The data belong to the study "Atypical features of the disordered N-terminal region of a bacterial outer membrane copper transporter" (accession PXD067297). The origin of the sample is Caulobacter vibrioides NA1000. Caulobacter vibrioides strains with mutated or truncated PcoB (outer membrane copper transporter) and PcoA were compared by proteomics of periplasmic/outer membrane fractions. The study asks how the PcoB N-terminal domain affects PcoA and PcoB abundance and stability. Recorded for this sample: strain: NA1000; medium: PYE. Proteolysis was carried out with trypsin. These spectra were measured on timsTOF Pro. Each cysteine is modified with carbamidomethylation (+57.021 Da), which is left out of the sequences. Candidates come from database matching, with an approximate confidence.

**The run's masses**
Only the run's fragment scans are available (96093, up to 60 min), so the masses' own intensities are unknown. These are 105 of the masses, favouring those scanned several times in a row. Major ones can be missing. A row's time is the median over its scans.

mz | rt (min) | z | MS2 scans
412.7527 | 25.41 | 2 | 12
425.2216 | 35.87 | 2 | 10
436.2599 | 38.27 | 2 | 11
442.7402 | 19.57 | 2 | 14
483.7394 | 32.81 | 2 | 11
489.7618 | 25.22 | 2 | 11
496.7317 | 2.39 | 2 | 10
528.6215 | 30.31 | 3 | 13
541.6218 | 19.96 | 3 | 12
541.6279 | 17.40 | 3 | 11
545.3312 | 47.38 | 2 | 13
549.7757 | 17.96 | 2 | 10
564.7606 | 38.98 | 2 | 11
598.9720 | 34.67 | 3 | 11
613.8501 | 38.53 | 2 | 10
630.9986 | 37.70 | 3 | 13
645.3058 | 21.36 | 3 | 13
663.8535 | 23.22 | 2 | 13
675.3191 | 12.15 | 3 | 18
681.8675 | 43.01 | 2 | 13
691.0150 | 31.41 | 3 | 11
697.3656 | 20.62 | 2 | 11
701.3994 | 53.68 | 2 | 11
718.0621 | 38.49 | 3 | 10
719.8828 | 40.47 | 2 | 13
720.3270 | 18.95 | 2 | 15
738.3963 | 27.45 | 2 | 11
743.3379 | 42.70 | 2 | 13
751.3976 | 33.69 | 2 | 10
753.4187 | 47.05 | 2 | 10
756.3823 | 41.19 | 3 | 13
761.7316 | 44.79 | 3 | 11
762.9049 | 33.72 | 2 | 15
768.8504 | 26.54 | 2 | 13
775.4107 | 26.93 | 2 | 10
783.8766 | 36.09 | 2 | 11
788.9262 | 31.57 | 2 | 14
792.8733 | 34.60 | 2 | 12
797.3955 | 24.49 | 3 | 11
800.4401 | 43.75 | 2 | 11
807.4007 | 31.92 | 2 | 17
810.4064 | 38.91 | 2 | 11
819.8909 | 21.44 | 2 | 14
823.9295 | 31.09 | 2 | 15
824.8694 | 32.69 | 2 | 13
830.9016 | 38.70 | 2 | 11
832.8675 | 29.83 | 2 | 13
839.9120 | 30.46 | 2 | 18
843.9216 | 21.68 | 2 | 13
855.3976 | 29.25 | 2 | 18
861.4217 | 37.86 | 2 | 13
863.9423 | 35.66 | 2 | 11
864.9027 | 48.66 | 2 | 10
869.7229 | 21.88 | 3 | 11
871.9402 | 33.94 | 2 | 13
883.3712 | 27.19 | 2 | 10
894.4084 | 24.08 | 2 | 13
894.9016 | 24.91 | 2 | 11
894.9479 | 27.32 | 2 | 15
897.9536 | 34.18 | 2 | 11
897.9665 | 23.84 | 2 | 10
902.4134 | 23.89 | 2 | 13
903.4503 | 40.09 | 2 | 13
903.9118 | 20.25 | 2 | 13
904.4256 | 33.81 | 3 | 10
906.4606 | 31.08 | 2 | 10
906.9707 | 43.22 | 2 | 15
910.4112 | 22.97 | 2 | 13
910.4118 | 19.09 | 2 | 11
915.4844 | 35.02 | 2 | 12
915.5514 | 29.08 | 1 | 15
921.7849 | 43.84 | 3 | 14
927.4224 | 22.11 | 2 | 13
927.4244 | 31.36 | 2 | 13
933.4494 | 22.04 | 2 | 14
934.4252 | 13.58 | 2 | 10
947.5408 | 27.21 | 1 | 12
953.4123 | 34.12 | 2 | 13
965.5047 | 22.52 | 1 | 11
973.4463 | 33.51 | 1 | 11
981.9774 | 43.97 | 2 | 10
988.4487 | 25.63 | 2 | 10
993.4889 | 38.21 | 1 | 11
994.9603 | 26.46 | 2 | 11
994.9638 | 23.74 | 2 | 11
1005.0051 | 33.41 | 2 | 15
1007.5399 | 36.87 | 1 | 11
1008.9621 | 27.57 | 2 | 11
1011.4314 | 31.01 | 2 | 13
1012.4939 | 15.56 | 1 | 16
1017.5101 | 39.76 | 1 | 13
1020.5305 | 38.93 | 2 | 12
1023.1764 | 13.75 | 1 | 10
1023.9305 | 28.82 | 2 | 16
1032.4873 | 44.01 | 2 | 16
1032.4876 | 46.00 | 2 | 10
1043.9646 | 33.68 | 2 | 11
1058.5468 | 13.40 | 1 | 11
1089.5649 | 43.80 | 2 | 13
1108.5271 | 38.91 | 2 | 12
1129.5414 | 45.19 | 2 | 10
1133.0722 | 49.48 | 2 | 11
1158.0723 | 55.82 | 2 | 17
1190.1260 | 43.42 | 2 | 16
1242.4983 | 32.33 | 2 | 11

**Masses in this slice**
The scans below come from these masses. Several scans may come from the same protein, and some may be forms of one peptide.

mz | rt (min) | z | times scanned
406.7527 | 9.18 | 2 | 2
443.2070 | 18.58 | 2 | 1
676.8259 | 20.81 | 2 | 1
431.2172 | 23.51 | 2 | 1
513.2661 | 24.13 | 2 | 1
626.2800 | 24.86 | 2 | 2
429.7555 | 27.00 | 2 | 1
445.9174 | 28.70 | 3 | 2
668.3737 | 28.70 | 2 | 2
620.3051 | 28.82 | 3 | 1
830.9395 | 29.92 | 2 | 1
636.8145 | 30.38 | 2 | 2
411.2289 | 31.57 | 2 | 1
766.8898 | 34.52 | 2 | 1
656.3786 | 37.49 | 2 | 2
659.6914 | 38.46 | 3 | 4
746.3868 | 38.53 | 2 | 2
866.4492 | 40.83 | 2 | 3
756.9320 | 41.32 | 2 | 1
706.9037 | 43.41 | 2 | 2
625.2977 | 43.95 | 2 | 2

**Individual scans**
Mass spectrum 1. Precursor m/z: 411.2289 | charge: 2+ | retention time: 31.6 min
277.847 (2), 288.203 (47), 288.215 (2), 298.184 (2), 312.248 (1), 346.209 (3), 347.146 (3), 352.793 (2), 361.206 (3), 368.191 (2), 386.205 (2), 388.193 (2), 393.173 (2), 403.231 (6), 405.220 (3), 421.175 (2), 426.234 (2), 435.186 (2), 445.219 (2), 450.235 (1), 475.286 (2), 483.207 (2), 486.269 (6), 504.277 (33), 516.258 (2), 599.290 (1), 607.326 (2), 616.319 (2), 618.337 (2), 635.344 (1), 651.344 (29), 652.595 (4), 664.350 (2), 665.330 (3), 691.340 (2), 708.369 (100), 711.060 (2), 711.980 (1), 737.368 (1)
Peptide call: LGFTDIR
Est. probability: 99%
Competing matches: none
Protein: Chaperone protein dnaK (CCNA_01543, A0A0H3C6X4)
Labelled peaks:
* 288.20 = y2+
* 403.23 = y3+
* 504.28 = y4+
* 651.34 = y5+
* 708.37 = y6+
* 386.21 = y3-NH3+
* 486.27 = y4-H2O+
* 691.34 = y6-NH3+
* 421.18 = int GFTD

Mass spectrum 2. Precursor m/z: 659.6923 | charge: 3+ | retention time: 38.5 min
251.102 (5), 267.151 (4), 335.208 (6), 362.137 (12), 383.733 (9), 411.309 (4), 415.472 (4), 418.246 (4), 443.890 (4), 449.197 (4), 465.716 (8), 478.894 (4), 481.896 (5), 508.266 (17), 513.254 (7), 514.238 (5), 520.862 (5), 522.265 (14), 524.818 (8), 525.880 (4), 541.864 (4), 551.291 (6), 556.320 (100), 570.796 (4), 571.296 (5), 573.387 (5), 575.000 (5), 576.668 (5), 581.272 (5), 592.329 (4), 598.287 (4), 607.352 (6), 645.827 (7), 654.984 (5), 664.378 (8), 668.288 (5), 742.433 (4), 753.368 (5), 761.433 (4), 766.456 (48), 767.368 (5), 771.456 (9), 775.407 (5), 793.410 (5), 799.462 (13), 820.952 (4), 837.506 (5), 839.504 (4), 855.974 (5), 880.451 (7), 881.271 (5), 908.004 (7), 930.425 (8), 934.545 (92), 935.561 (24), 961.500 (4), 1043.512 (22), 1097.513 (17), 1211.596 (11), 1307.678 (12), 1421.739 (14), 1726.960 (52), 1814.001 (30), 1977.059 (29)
Peptide call: YSEGGSIHVLPAPIPNAVR
Est. probability: 99%
Competing matches: none
Protein: D-alanine--D-alanine ligase (ddl, Q9A5A9)
Labelled peaks:
* 556.32 = y5+
* 335.21 = y6++
* 766.46 = y7+
* 383.73 = y7++
* 837.51 = y8+
* 934.55 = y9+
* 742.43 = y14++
* 799.46 = y16++
* 1726.96 = y17+
* 1814.00 = y18+
* 251.10 = b2+
* 930.43 = b9+
* 465.72 = b9++
* 1043.51 = b10+
* 522.27 = b10++
* 570.80 = b11++
* 1211.60 = b12+
* 1421.74 = b14+
* 362.14 = b3-H2O+
* 513.25 = b10-H2O++
* 645.83 = b13-H2O++
* 1977.06 = prec+
* 571.30 = b11++ isotope

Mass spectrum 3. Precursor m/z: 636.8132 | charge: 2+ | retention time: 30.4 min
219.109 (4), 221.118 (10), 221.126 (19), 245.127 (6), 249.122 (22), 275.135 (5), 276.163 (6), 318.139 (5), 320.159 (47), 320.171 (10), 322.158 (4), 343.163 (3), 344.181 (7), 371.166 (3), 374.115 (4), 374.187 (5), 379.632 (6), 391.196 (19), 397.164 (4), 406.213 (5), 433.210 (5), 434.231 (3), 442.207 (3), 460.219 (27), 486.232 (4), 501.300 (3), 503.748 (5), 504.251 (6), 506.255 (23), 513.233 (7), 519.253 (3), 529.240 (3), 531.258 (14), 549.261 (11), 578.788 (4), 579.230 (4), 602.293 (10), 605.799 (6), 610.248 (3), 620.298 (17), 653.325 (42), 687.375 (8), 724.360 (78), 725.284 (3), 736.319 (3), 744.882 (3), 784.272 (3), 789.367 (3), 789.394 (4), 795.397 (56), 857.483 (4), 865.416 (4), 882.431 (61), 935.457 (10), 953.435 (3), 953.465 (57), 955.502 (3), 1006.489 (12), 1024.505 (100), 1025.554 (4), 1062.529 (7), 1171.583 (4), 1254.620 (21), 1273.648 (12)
Peptide call: TFAASAAFTETR
Est. probability: 99%
Competing matches: none
Protein: Chaperone protein dnaK (CCNA_01543, A0A0H3C6X4)
Labelled peaks:
* 276.16 = y2+
* 506.26 = y4+
* 653.33 = y5+
* 724.36 = y6+
* 795.40 = y7+
* 882.43 = y8+
* 953.47 = y9+
* 1024.51 = y10+
* 1171.58 = y11+
* 249.12 = b2+
* 320.16 = b3+
* 391.20 = b4+
* 549.26 = b6+
* 620.30 = b7+
* 865.42 = y8-NH3+
* 433.21 = y8-NH3++
* 935.46 = y9-H2O+
* 1006.49 = y10-H2O+
* 503.75 = y10-H2O++
* 504.25 = y10-NH3++
* 460.22 = b5-H2O+
* 531.26 = b6-H2O+
* 602.29 = b7-H2O+
* 221.13 = a2+

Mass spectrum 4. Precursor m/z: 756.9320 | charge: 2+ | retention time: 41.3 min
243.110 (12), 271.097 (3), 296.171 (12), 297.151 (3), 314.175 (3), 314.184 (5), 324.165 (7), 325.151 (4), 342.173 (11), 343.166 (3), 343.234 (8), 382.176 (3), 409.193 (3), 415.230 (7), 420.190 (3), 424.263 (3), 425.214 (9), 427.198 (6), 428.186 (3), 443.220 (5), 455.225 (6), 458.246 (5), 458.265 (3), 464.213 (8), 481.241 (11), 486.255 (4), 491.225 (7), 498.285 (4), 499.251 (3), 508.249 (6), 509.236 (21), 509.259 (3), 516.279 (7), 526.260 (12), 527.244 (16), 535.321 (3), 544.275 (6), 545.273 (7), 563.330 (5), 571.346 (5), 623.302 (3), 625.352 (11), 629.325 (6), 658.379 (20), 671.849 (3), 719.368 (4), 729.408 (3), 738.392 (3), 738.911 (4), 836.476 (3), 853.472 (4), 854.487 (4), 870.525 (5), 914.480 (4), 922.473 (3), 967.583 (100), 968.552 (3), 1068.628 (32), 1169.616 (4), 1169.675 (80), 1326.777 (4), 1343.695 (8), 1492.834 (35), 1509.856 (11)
Peptide call: no peptide assigned
Some peaks fit a peptide that may have been co-isolated: ANGVTTPLVSIDPVK, charge 2, m/z 755.93; its peaks: b3+ 243.11, y3+ 343.23, b6+ 544.28, y5+ 571.35, y6+ 658.38, b9+ 853.47, y8+ 870.53, y9+ 967.58, y10+ 1068.63, y11+ 1169.68

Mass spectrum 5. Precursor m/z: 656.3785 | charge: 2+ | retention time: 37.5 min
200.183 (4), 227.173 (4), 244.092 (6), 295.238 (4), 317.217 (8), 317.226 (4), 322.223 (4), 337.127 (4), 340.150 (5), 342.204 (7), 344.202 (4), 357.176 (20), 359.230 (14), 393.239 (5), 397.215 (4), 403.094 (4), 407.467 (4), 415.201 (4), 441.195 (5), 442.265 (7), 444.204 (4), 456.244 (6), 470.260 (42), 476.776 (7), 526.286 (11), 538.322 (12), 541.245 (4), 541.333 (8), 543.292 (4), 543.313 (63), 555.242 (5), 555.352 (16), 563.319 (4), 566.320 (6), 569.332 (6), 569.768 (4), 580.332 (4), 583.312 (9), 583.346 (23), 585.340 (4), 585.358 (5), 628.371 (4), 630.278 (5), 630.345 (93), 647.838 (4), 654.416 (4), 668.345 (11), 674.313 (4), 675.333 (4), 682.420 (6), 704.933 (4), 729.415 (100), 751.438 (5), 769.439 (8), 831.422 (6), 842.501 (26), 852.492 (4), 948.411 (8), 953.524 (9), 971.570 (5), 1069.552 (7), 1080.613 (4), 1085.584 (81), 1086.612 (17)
Peptide call: IIDQLVSPELGK
Est. probability: 99%
Competing matches: none
Protein: Chaperone protein dnaK (CCNA_01543, A0A0H3C6X4)
Labelled peaks:
* 317.22 = y3+
* 543.31 = y5+
* 630.35 = y6+
* 729.42 = y7+
* 842.50 = y8+
* 1085.58 = y10+
* 543.29 = y10++
* 227.17 = b2+
* 342.20 = b3+
* 470.26 = b4+
* 583.35 = b5+
* 682.42 = b6+
* 769.44 = b7+
* 526.29 = y5-NH3+
* 953.52 = y9-NH3+
* 476.78 = y9-H2O++
* 566.32 = b5-NH3+
* 751.44 = b7-H2O+
* 442.27 = a4+
* 555.35 = a5+
* 654.42 = a6+
* 244.09 = int DQ
* 357.18 = int IDQ
* 456.24 = int DQLV

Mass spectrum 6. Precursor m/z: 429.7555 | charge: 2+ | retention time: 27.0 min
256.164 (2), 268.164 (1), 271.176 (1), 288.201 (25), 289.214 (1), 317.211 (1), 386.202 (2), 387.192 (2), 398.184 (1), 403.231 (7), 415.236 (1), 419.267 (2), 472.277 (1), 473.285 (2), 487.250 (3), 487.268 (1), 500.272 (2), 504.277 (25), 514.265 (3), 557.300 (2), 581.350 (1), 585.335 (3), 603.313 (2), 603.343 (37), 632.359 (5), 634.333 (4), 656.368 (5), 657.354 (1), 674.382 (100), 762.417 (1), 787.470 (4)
Peptide call: ALAVTDIR
Est. probability: 99%
Competing matches: none
Protein: D-alanine--D-alanine ligase (ddl, Q9A5A9)
Labelled peaks:
* 288.20 = y2+
* 403.23 = y3+
* 504.28 = y4+
* 603.34 = y5+
* 674.38 = y6+
* 787.47 = y7+
* 256.16 = b3+
* 271.18 = y2-NH3+
* 386.20 = y3-NH3+
* 487.25 = y4-NH3+
* 585.34 = y5-H2O+
* 656.37 = y6-H2O+
* 657.35 = y6-NH3+

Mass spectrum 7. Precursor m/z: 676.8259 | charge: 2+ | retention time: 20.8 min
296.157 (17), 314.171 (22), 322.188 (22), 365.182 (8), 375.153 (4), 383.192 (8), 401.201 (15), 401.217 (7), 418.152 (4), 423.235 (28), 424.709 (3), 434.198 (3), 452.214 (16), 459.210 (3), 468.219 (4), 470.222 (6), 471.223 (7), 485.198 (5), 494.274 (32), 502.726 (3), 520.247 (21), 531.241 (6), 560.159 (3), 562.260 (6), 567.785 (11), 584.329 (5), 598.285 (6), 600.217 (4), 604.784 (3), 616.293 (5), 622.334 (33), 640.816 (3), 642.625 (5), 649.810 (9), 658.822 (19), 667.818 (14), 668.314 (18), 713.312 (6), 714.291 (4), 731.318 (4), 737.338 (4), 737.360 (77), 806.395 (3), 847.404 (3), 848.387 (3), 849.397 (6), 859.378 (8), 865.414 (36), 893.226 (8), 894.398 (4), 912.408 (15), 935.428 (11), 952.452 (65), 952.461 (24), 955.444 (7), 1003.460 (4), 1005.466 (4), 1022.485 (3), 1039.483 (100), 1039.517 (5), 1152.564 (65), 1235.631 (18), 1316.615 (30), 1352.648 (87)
Peptide call: EALSSQDQATFR
Est. probability: 99%
Competing matches: none
Protein: Chaperone protein dnaK (CCNA_01543, A0A0H3C6X4)
Labelled peaks:
* 322.19 = y2+
* 423.24 = y3+
* 494.27 = y4+
* 622.33 = y5+
* 737.36 = y6+
* 865.41 = y7+
* 952.45 = y8+
* 1039.48 = y9+
* 520.25 = y9++
* 1152.56 = y10+
* 314.17 = b3+
* 401.20 = b4+
* 616.29 = b6+
* 731.32 = b7+
* 859.38 = b8+
* 847.40 = y7-H2O+
* 848.39 = y7-NH3+
* 935.43 = y8-NH3+
* 468.22 = y8-NH3++
* 567.79 = y10-H2O++
* 296.16 = b3-H2O+
* 383.19 = b4-H2O+
* 470.22 = b5-H2O+
* 598.29 = b6-H2O+
* 713.31 = b7-H2O+
* 714.29 = b7-NH3+
* 912.41 = b9-H2O+
* 667.82 = prec-H2O++
* 668.31 = prec-NH3++
* 1352.65 = prec+

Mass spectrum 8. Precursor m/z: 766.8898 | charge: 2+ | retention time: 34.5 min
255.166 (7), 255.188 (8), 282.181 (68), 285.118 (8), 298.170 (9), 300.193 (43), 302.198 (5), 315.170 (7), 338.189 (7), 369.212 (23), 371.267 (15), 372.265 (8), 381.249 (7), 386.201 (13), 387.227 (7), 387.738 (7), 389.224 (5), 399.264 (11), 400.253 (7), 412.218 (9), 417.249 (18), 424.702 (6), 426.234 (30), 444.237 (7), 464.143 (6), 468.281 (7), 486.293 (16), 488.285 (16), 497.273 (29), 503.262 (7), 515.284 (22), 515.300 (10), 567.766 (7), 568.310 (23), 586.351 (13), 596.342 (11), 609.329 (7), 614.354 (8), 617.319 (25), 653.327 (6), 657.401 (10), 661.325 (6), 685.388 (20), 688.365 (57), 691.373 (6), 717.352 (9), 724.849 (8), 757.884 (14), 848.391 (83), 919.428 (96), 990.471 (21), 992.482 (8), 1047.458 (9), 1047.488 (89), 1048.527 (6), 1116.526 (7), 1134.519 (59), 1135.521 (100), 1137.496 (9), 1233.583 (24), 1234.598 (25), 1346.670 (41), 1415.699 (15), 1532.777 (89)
Peptide call: VSLVSGAACAEALER
Est. probability: 99%
Competing matches: none
Protein: D-alanine--D-alanine ligase (ddl, Q9A5A9)
Labelled peaks:
* 417.25 = y3+
* 488.29 = y4+
* 617.32 = y5+
* 688.37 = y6+
* 848.39 = y7+
* 424.70 = y7++
* 919.43 = y8+
* 990.47 = y9+
* 1047.49 = y10+
* 1134.52 = y11+
* 567.77 = y11++
* 1233.58 = y12+
* 1346.67 = y13+
* 717.35 = y14++
* 300.19 = b3+
* 399.26 = b4+
* 486.29 = b5+
* 614.35 = b7+
* 685.39 = b8+
* 1116.53 = b12+
* 1415.70 = y14-H2O+
* 282.18 = b3-H2O+
* 381.25 = b4-H2O+
* 468.28 = b5-H2O+
* 596.34 = b7-H2O+
* 371.27 = a4+
* 757.88 = prec-H2O++
* 1532.78 = prec+
* 387.23 = int SLVS

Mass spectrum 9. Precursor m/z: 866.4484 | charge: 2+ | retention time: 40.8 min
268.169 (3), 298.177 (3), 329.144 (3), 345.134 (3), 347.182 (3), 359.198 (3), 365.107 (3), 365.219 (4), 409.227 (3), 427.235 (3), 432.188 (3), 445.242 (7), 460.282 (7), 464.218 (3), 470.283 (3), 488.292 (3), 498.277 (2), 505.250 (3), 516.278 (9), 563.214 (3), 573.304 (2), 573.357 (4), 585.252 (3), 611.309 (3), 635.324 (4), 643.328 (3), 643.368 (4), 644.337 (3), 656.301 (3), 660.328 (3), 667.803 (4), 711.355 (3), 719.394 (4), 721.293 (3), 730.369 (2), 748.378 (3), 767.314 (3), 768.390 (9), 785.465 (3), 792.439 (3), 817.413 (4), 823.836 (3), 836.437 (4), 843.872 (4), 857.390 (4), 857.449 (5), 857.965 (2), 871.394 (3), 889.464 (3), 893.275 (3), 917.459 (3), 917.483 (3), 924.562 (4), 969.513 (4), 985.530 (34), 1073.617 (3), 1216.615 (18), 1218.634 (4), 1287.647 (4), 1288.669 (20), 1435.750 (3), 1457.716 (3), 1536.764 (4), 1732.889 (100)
Peptide call: PVTFAGSSPDEALALTR
Est. probability: 99%
Competing matches: none
Protein: Chaperone protein dnaK (CCNA_01543, A0A0H3C6X4)
Labelled peaks:
* 460.28 = y4+
* 985.53 = y9+
* 1216.62 = y12+
* 1287.65 = y13+
* 644.34 = y13++
* 768.39 = y15++
* 298.18 = b3+
* 445.24 = b4+
* 516.28 = b5+
* 573.30 = b6+
* 660.33 = b7+
* 635.32 = y13-H2O++
* 427.24 = b4-H2O+
* 498.28 = b5-H2O+
* 857.45 = prec-H2O++
* 329.14 = int GSSP

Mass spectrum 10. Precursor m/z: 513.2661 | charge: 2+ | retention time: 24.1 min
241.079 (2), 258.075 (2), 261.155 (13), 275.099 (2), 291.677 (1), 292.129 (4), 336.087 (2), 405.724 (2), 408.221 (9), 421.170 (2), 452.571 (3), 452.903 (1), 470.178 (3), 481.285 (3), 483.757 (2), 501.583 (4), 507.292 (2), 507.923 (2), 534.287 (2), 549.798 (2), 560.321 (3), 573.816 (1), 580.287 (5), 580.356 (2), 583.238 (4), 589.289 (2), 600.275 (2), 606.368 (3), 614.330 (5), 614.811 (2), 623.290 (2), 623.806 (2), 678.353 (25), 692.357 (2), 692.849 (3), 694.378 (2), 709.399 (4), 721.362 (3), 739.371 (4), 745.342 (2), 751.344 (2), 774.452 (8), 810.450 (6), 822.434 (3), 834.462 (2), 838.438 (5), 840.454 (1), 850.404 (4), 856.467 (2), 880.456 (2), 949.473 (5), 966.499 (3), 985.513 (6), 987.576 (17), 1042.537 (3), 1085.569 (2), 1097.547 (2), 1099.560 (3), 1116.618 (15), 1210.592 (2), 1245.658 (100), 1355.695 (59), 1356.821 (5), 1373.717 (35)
Peptide call: none found
Some peaks fit a peptide that may have been co-isolated: YQEEGRPAVVFGGK, charge 3, m/z 512.93; its peaks: y3+ 261.16, b2+ 292.13, y4+ 408.22, b3+ 421.17, y5+ 507.29, y8+ 774.45, y10+ 987.58, y11+ 1116.62, y12+ 1245.66, y13+ 1373.72

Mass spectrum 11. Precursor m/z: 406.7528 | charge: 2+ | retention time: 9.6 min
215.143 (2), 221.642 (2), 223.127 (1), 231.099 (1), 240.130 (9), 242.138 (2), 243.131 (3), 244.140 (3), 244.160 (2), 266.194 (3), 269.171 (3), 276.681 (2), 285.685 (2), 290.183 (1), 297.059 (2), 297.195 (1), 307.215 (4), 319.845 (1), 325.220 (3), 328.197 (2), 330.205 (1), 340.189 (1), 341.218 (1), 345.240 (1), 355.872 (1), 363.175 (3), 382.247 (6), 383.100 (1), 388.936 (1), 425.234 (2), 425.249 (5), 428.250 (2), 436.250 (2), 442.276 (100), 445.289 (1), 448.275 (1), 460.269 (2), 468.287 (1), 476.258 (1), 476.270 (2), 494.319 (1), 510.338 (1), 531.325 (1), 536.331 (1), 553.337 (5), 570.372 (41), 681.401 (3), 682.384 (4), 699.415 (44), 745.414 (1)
Peptide call: IEKPVAR
Est. probability: 95%
Competing matches: none
Protein: Chaperone protein dnaK (CCNA_01543, A0A0H3C6X4)
Labelled peaks:
* 442.28 = y4+
* 221.64 = y4++
* 570.37 = y5+
* 285.69 = y5++
* 699.42 = y6+
* 243.13 = b2+
* 468.29 = b4+
* 328.20 = y3-NH3+
* 425.25 = y4-NH3+
* 553.34 = y5-NH3+
* 681.40 = y6-H2O+
* 682.38 = y6-NH3+
* 325.22 = int KPV

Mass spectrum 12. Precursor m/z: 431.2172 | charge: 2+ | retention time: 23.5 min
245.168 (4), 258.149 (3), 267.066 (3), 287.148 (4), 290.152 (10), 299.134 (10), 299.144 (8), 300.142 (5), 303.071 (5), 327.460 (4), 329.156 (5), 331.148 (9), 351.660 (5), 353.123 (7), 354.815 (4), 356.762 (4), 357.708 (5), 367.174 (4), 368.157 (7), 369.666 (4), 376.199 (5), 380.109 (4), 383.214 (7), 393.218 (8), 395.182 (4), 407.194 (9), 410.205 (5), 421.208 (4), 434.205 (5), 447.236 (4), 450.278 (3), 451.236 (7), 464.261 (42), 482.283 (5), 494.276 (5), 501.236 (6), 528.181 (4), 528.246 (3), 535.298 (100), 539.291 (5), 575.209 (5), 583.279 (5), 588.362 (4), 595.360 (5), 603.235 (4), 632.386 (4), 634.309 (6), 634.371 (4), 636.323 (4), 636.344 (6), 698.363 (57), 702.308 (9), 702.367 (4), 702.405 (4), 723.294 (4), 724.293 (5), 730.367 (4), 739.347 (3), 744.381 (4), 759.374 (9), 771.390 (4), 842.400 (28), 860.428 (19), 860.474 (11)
Peptide call: YYAAFAR
Est. probability: 95%
Competing matches: none
Protein: Chaperone protein dnaK (CCNA_01543, A0A0H3C6X4)
Labelled peaks:
* 393.22 = y3+
* 464.26 = y4+
* 535.30 = y5+
* 698.36 = y6+
* 376.20 = y3-NH3+
* 447.24 = y4-NH3+
* 299.14 = a2+
* 290.15 = int AAF

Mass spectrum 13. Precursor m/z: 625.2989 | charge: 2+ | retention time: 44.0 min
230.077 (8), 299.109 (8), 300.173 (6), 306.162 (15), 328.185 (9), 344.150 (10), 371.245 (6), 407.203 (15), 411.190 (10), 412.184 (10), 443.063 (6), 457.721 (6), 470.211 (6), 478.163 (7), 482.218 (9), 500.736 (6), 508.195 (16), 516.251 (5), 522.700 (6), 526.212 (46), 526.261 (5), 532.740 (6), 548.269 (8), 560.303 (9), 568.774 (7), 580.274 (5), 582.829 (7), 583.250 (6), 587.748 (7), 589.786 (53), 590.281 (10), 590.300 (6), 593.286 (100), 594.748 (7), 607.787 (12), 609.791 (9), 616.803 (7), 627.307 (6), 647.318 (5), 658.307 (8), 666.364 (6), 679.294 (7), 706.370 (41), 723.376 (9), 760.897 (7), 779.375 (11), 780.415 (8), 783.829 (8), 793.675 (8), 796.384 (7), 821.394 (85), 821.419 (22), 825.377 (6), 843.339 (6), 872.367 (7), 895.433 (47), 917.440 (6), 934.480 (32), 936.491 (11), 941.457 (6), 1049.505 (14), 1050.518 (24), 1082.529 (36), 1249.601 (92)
Peptide call: EADLDLWTMR
Est. probability: 99%
Competing matches: none
Protein: Chaperone protein dnaK (CCNA_01543, A0A0H3C6X4)
Labelled peaks:
* 306.16 = y2+
* 407.20 = y3+
* 593.29 = y4+
* 706.37 = y5+
* 821.39 = y6+
* 934.48 = y7+
* 1049.51 = y8+
* 516.25 = y8-H2O++
* 411.19 = b4-H2O+
* 526.21 = b5-H2O+
* 825.38 = b7-H2O+

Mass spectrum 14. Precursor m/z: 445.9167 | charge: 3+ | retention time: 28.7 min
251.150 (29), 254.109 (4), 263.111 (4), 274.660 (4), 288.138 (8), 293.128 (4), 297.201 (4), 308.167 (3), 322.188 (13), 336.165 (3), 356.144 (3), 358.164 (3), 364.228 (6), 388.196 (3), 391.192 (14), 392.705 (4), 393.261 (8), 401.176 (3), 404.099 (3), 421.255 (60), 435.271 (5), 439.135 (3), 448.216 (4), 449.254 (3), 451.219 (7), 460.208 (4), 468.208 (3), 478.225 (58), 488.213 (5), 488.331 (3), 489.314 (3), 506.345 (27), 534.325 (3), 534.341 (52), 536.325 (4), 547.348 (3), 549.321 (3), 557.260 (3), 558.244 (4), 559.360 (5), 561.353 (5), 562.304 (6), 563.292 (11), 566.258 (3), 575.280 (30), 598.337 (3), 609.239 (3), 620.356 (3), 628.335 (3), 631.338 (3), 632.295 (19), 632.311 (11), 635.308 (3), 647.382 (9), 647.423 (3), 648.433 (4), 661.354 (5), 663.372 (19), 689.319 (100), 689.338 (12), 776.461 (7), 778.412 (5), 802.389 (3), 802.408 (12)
Peptide call: HIAVLLGGPSSER
Est. probability: 99%
Competing matches: none
Protein: D-alanine--D-alanine ligase (ddl, Q9A5A9)
Labelled peaks:
* 391.19 = y3+
* 478.23 = y4+
* 575.28 = y5+
* 288.14 = y5++
* 632.30 = y6+
* 689.32 = y7+
* 802.41 = y8+
* 251.15 = b2+
* 322.19 = b3+
* 421.26 = b4+
* 534.34 = b5+
* 647.42 = b6+
* 460.21 = y4-H2O+
* 557.26 = y5-H2O+
* 558.24 = y5-NH3+
* 336.17 = y7-H2O++
* 392.71 = y8-H2O++
* 393.26 = a4+
* 506.35 = a5+

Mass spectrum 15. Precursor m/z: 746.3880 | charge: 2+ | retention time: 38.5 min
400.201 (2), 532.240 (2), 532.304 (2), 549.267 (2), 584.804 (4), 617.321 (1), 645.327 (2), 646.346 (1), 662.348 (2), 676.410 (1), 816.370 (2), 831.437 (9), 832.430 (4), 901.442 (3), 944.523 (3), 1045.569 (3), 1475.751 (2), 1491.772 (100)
Peptide call: RQDFGPDFVALAR
Est. probability: 60%
Competing matches: none
Protein: Uncharacterized protein (CCNA_01929, A0A0H3C938), if the peptide is right
Labelled peaks:
* 676.41 = y6+
* 400.20 = b3+
* 816.37 = b7+
* 1491.77 = prec+
Probable second peptide in the scan: GLNYTLPMASAQVK, charge 2, m/z 746.89; its peaks: b5+ 549.27, b6+ 662.35, y8+ 831.44, y9+ 944.52, y10+ 1045.57

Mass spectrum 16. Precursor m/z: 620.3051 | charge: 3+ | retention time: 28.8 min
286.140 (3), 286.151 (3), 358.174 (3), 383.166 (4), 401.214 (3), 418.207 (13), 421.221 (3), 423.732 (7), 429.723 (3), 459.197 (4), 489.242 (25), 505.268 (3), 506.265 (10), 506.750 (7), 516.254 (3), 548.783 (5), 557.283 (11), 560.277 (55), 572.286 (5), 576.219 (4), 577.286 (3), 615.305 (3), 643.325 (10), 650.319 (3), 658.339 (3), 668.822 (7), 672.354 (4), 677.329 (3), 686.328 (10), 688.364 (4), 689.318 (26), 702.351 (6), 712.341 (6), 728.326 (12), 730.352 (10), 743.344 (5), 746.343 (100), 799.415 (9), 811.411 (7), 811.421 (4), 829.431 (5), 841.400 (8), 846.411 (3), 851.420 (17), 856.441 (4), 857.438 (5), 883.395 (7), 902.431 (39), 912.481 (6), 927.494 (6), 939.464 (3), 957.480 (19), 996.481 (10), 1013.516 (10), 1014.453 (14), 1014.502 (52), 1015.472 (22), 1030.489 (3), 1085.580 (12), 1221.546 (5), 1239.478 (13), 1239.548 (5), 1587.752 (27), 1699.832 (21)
Peptide call: SALSFHSVQGVGEAANER
Est. probability: 99%
Competing matches: none
Protein: Chaperone protein dnaK (CCNA_01543, A0A0H3C6X4)
Labelled peaks:
* 418.21 = y3+
* 489.24 = y4+
* 560.28 = y5+
* 689.32 = y6+
* 746.34 = y7+
* 902.43 = y9+
* 1030.49 = y10+
* 677.33 = y13++
* 1587.75 = y15+
* 506.27 = b5+
* 643.33 = b6+
* 730.35 = b7+
* 829.43 = b8+
* 957.48 = b9+
* 1014.50 = b10+
* 557.28 = b11++
* 650.32 = b13++
* 286.15 = y2-H2O+
* 728.33 = y7-H2O+
* 506.75 = y10-H2O++
* 668.82 = y13-NH3++
* 712.34 = b7-H2O+
* 811.41 = b8-H2O+
* 939.46 = b9-H2O+
* 996.48 = b10-H2O+
* 548.78 = b11-NH3++
* 577.29 = b12-NH3++
* 286.14 = int VGE
* 459.20 = int SFHS

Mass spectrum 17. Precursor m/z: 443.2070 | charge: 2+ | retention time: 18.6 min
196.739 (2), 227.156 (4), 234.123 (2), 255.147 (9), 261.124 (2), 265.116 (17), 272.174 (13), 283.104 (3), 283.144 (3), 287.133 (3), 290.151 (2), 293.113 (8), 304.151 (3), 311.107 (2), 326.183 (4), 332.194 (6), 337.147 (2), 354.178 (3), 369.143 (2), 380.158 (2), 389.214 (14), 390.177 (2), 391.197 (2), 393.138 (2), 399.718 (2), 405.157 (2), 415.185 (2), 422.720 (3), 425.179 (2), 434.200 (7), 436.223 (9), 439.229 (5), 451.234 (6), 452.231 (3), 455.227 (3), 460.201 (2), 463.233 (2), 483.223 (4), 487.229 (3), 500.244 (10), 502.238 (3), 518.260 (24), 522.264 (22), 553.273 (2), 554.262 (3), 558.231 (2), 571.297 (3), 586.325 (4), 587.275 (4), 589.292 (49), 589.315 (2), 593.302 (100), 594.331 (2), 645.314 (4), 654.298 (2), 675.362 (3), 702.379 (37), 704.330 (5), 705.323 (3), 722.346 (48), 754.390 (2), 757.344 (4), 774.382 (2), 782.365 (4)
Peptide call: YEAAFER
Est. probability: 95%
Competing matches: none
Protein: Chaperone protein dnaK (CCNA_01543, A0A0H3C6X4)
Labelled peaks:
* 451.23 = y3+
* 522.26 = y4+
* 593.30 = y5+
* 722.35 = y6+
* 293.11 = b2+
* 287.13 = y2-NH3+
* 704.33 = y6-H2O+
* 705.32 = y6-NH3+
* 265.12 = a2+
* 434.20 = prec-H2O++
* 290.15 = int AAF

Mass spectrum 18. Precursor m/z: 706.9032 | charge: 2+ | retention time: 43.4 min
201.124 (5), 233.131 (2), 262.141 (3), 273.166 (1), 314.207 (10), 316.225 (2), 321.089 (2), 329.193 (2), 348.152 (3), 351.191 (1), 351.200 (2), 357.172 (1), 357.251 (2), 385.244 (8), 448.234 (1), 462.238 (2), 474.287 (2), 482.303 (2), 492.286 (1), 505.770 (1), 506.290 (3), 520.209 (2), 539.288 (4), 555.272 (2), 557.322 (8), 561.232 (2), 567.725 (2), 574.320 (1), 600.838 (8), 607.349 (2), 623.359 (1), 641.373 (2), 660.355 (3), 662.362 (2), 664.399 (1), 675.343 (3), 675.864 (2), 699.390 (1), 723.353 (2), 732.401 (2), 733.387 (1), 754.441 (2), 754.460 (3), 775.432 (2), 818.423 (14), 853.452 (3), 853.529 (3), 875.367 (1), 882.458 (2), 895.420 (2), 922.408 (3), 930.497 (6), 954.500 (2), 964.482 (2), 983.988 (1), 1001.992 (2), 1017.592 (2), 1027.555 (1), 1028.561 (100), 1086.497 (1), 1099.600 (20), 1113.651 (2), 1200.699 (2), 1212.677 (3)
Peptide call: SILAPISAGELVDK
Est. probability: 99%
Competing matches: none
Protein: Uncharacterized protein (CCNA_01929, A0A0H3C938)
Labelled peaks:
* 262.14 = y2+
* 474.29 = y4+
* 660.36 = y6+
* 818.42 = y8+
* 1028.56 = y10+
* 1099.60 = y11+
* 1212.68 = y12+
* 201.12 = b2+
* 314.21 = b3+
* 385.24 = b4+
* 482.30 = b5+
* 664.40 = b7-H2O+
* 357.25 = a4+

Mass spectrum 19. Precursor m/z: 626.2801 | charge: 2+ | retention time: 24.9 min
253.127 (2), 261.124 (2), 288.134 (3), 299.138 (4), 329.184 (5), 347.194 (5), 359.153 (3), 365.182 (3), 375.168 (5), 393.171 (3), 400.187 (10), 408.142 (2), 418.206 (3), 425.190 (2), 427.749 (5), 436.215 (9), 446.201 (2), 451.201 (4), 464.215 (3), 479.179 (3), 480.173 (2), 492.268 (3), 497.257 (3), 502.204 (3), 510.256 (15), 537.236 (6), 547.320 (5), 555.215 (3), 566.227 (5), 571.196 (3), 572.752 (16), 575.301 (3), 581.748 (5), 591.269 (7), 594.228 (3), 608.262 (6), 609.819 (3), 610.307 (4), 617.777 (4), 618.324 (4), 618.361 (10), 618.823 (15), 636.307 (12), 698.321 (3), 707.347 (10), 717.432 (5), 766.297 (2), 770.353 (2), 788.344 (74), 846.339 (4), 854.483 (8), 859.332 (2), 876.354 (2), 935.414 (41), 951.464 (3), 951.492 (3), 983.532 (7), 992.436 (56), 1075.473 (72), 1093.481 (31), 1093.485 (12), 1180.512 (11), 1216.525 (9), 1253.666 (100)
Peptide call: ASTGFYDYEAK
Est. probability: 99%
Competing matches: none
Protein: D-alanine--D-alanine ligase (ddl, Q9A5A9)
Labelled peaks:
* 347.19 = y3+
* 510.26 = y4+
* 788.34 = y6+
* 935.41 = y7+
* 992.44 = y8+
* 1093.49 = y9+
* 1180.51 = y10+
* 464.22 = b5+
* 329.18 = y3-H2O+
* 608.26 = y5-NH3+
* 1075.47 = y9-H2O+
* 299.14 = b4-H2O+
* 446.20 = b5-H2O+
* 408.14 = int DYE
* 479.18 = int DYEA

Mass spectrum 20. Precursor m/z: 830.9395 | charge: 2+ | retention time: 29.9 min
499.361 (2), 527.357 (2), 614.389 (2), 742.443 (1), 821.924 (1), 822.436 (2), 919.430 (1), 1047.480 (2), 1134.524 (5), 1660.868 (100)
Compared with scan 8, this peptide measures about 128.10 Da heavier. Shared peaks include scan 8's y8+, y10+ and y11+. Shifted by that mass: that scan's b4+ to 527.36 (b5+ here), b5+ to 614.39 (b6+ here), b7+ to 742.44 (b8+ here).
Peptide call: KVSLVSGAACAEALER
Est. probability: 60%
Competing matches: none
Protein: D-alanine--D-alanine ligase (ddl, Q9A5A9), if the peptide is right
Labelled peaks:
* 919.43 = y8+
* 1047.48 = y10+
* 1134.52 = y11+
* 527.36 = b5+
* 614.39 = b6+
* 742.44 = b8+
* 499.36 = a5+
* 821.92 = prec-H2O++
* 822.44 = prec-NH3++
* 1660.87 = prec+

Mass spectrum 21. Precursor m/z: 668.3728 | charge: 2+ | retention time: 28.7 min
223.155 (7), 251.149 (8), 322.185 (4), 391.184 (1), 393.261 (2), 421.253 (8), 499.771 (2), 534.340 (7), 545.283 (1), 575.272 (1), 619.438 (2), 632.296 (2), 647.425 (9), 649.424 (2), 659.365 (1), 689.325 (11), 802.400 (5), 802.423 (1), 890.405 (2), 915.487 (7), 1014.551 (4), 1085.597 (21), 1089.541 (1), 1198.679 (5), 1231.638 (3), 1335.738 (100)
Same neutral mass as scan 14, in a different charge state and at about the same time. The peaks in common include that scan's b3+, b4+, b5+, b6+, y5+, y6+, y7+ and y8+.
Peptide call: HIAVLLGGPSSER
Est. probability: 99%
Competing matches: none
Protein: D-alanine--D-alanine ligase (ddl, Q9A5A9)
Labelled peaks:
* 575.27 = y5+
* 632.30 = y6+
* 689.33 = y7+
* 802.40 = y8+
* 915.49 = y9+
* 1014.55 = y10+
* 1085.60 = y11+
* 1198.68 = y12+
* 251.15 = b2+
* 322.19 = b3+
* 421.25 = b4+
* 534.34 = b5+
* 647.43 = b6+
* 223.16 = a2+
* 393.26 = a4+
* 659.37 = prec-H2O++
* 1335.74 = prec+

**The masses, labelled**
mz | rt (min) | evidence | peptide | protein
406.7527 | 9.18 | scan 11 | IEKPVAR | Chaperone protein dnaK (A0A0H3C6X4)
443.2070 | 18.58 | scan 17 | YEAAFER | Chaperone protein dnaK (A0A0H3C6X4)
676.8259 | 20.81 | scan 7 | EALSSQDQATFR | Chaperone protein dnaK (A0A0H3C6X4)
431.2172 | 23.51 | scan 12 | YYAAFAR | Chaperone protein dnaK (A0A0H3C6X4)
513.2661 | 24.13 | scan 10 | unknown | -
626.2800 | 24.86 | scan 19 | ASTGFYDYEAK | ddl
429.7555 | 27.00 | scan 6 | ALAVTDIR | ddl
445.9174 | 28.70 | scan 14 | HIAVLLGGPSSER | ddl
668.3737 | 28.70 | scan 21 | HIAVLLGGPSSER | ddl
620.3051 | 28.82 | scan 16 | SALSFHSVQGVGEAANER | Chaperone protein dnaK (A0A0H3C6X4)
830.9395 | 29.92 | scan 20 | KVSLVSGAACAEALER (uncertain) | ddl, if the peptide is right
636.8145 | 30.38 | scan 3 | TFAASAAFTETR | Chaperone protein dnaK (A0A0H3C6X4)
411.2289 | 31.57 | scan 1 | LGFTDIR | Chaperone protein dnaK (A0A0H3C6X4)
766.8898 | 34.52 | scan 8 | VSLVSGAACAEALER | ddl
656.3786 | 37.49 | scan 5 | IIDQLVSPELGK | Chaperone protein dnaK (A0A0H3C6X4)
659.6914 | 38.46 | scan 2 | YSEGGSIHVLPAPIPNAVR | ddl
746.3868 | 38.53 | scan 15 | RQDFGPDFVALAR (uncertain) | Uncharacterized protein (A0A0H3C938), if the peptide is right
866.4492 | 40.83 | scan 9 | PVTFAGSSPDEALALTR | Chaperone protein dnaK (A0A0H3C6X4)
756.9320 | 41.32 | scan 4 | unknown | -
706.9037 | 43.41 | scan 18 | SILAPISAGELVDK | Uncharacterized protein (A0A0H3C938)
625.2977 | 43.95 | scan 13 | EADLDLWTMR | Chaperone protein dnaK (A0A0H3C6X4)

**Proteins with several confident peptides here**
- Scans 1, 3, 5, 7, 9, 11, 12, 13, 16 and 17: 10 peptides of Chaperone protein dnaK (CCNA_01543, A0A0H3C6X4). These scans cover residues 52-69, 96-107, 146-176, 244-255, 272-278, 331-342, 350-356 and 435-444 of its 446 residues.
- Scans 2, 6, 8, 14, 19 and 21: 5 peptides of D-alanine--D-alanine ligase (ddl, Q9A5A9). These scans cover residues 15-27, 29-43 and 205-242 of its 324 residues. Scan 20 may belong here too.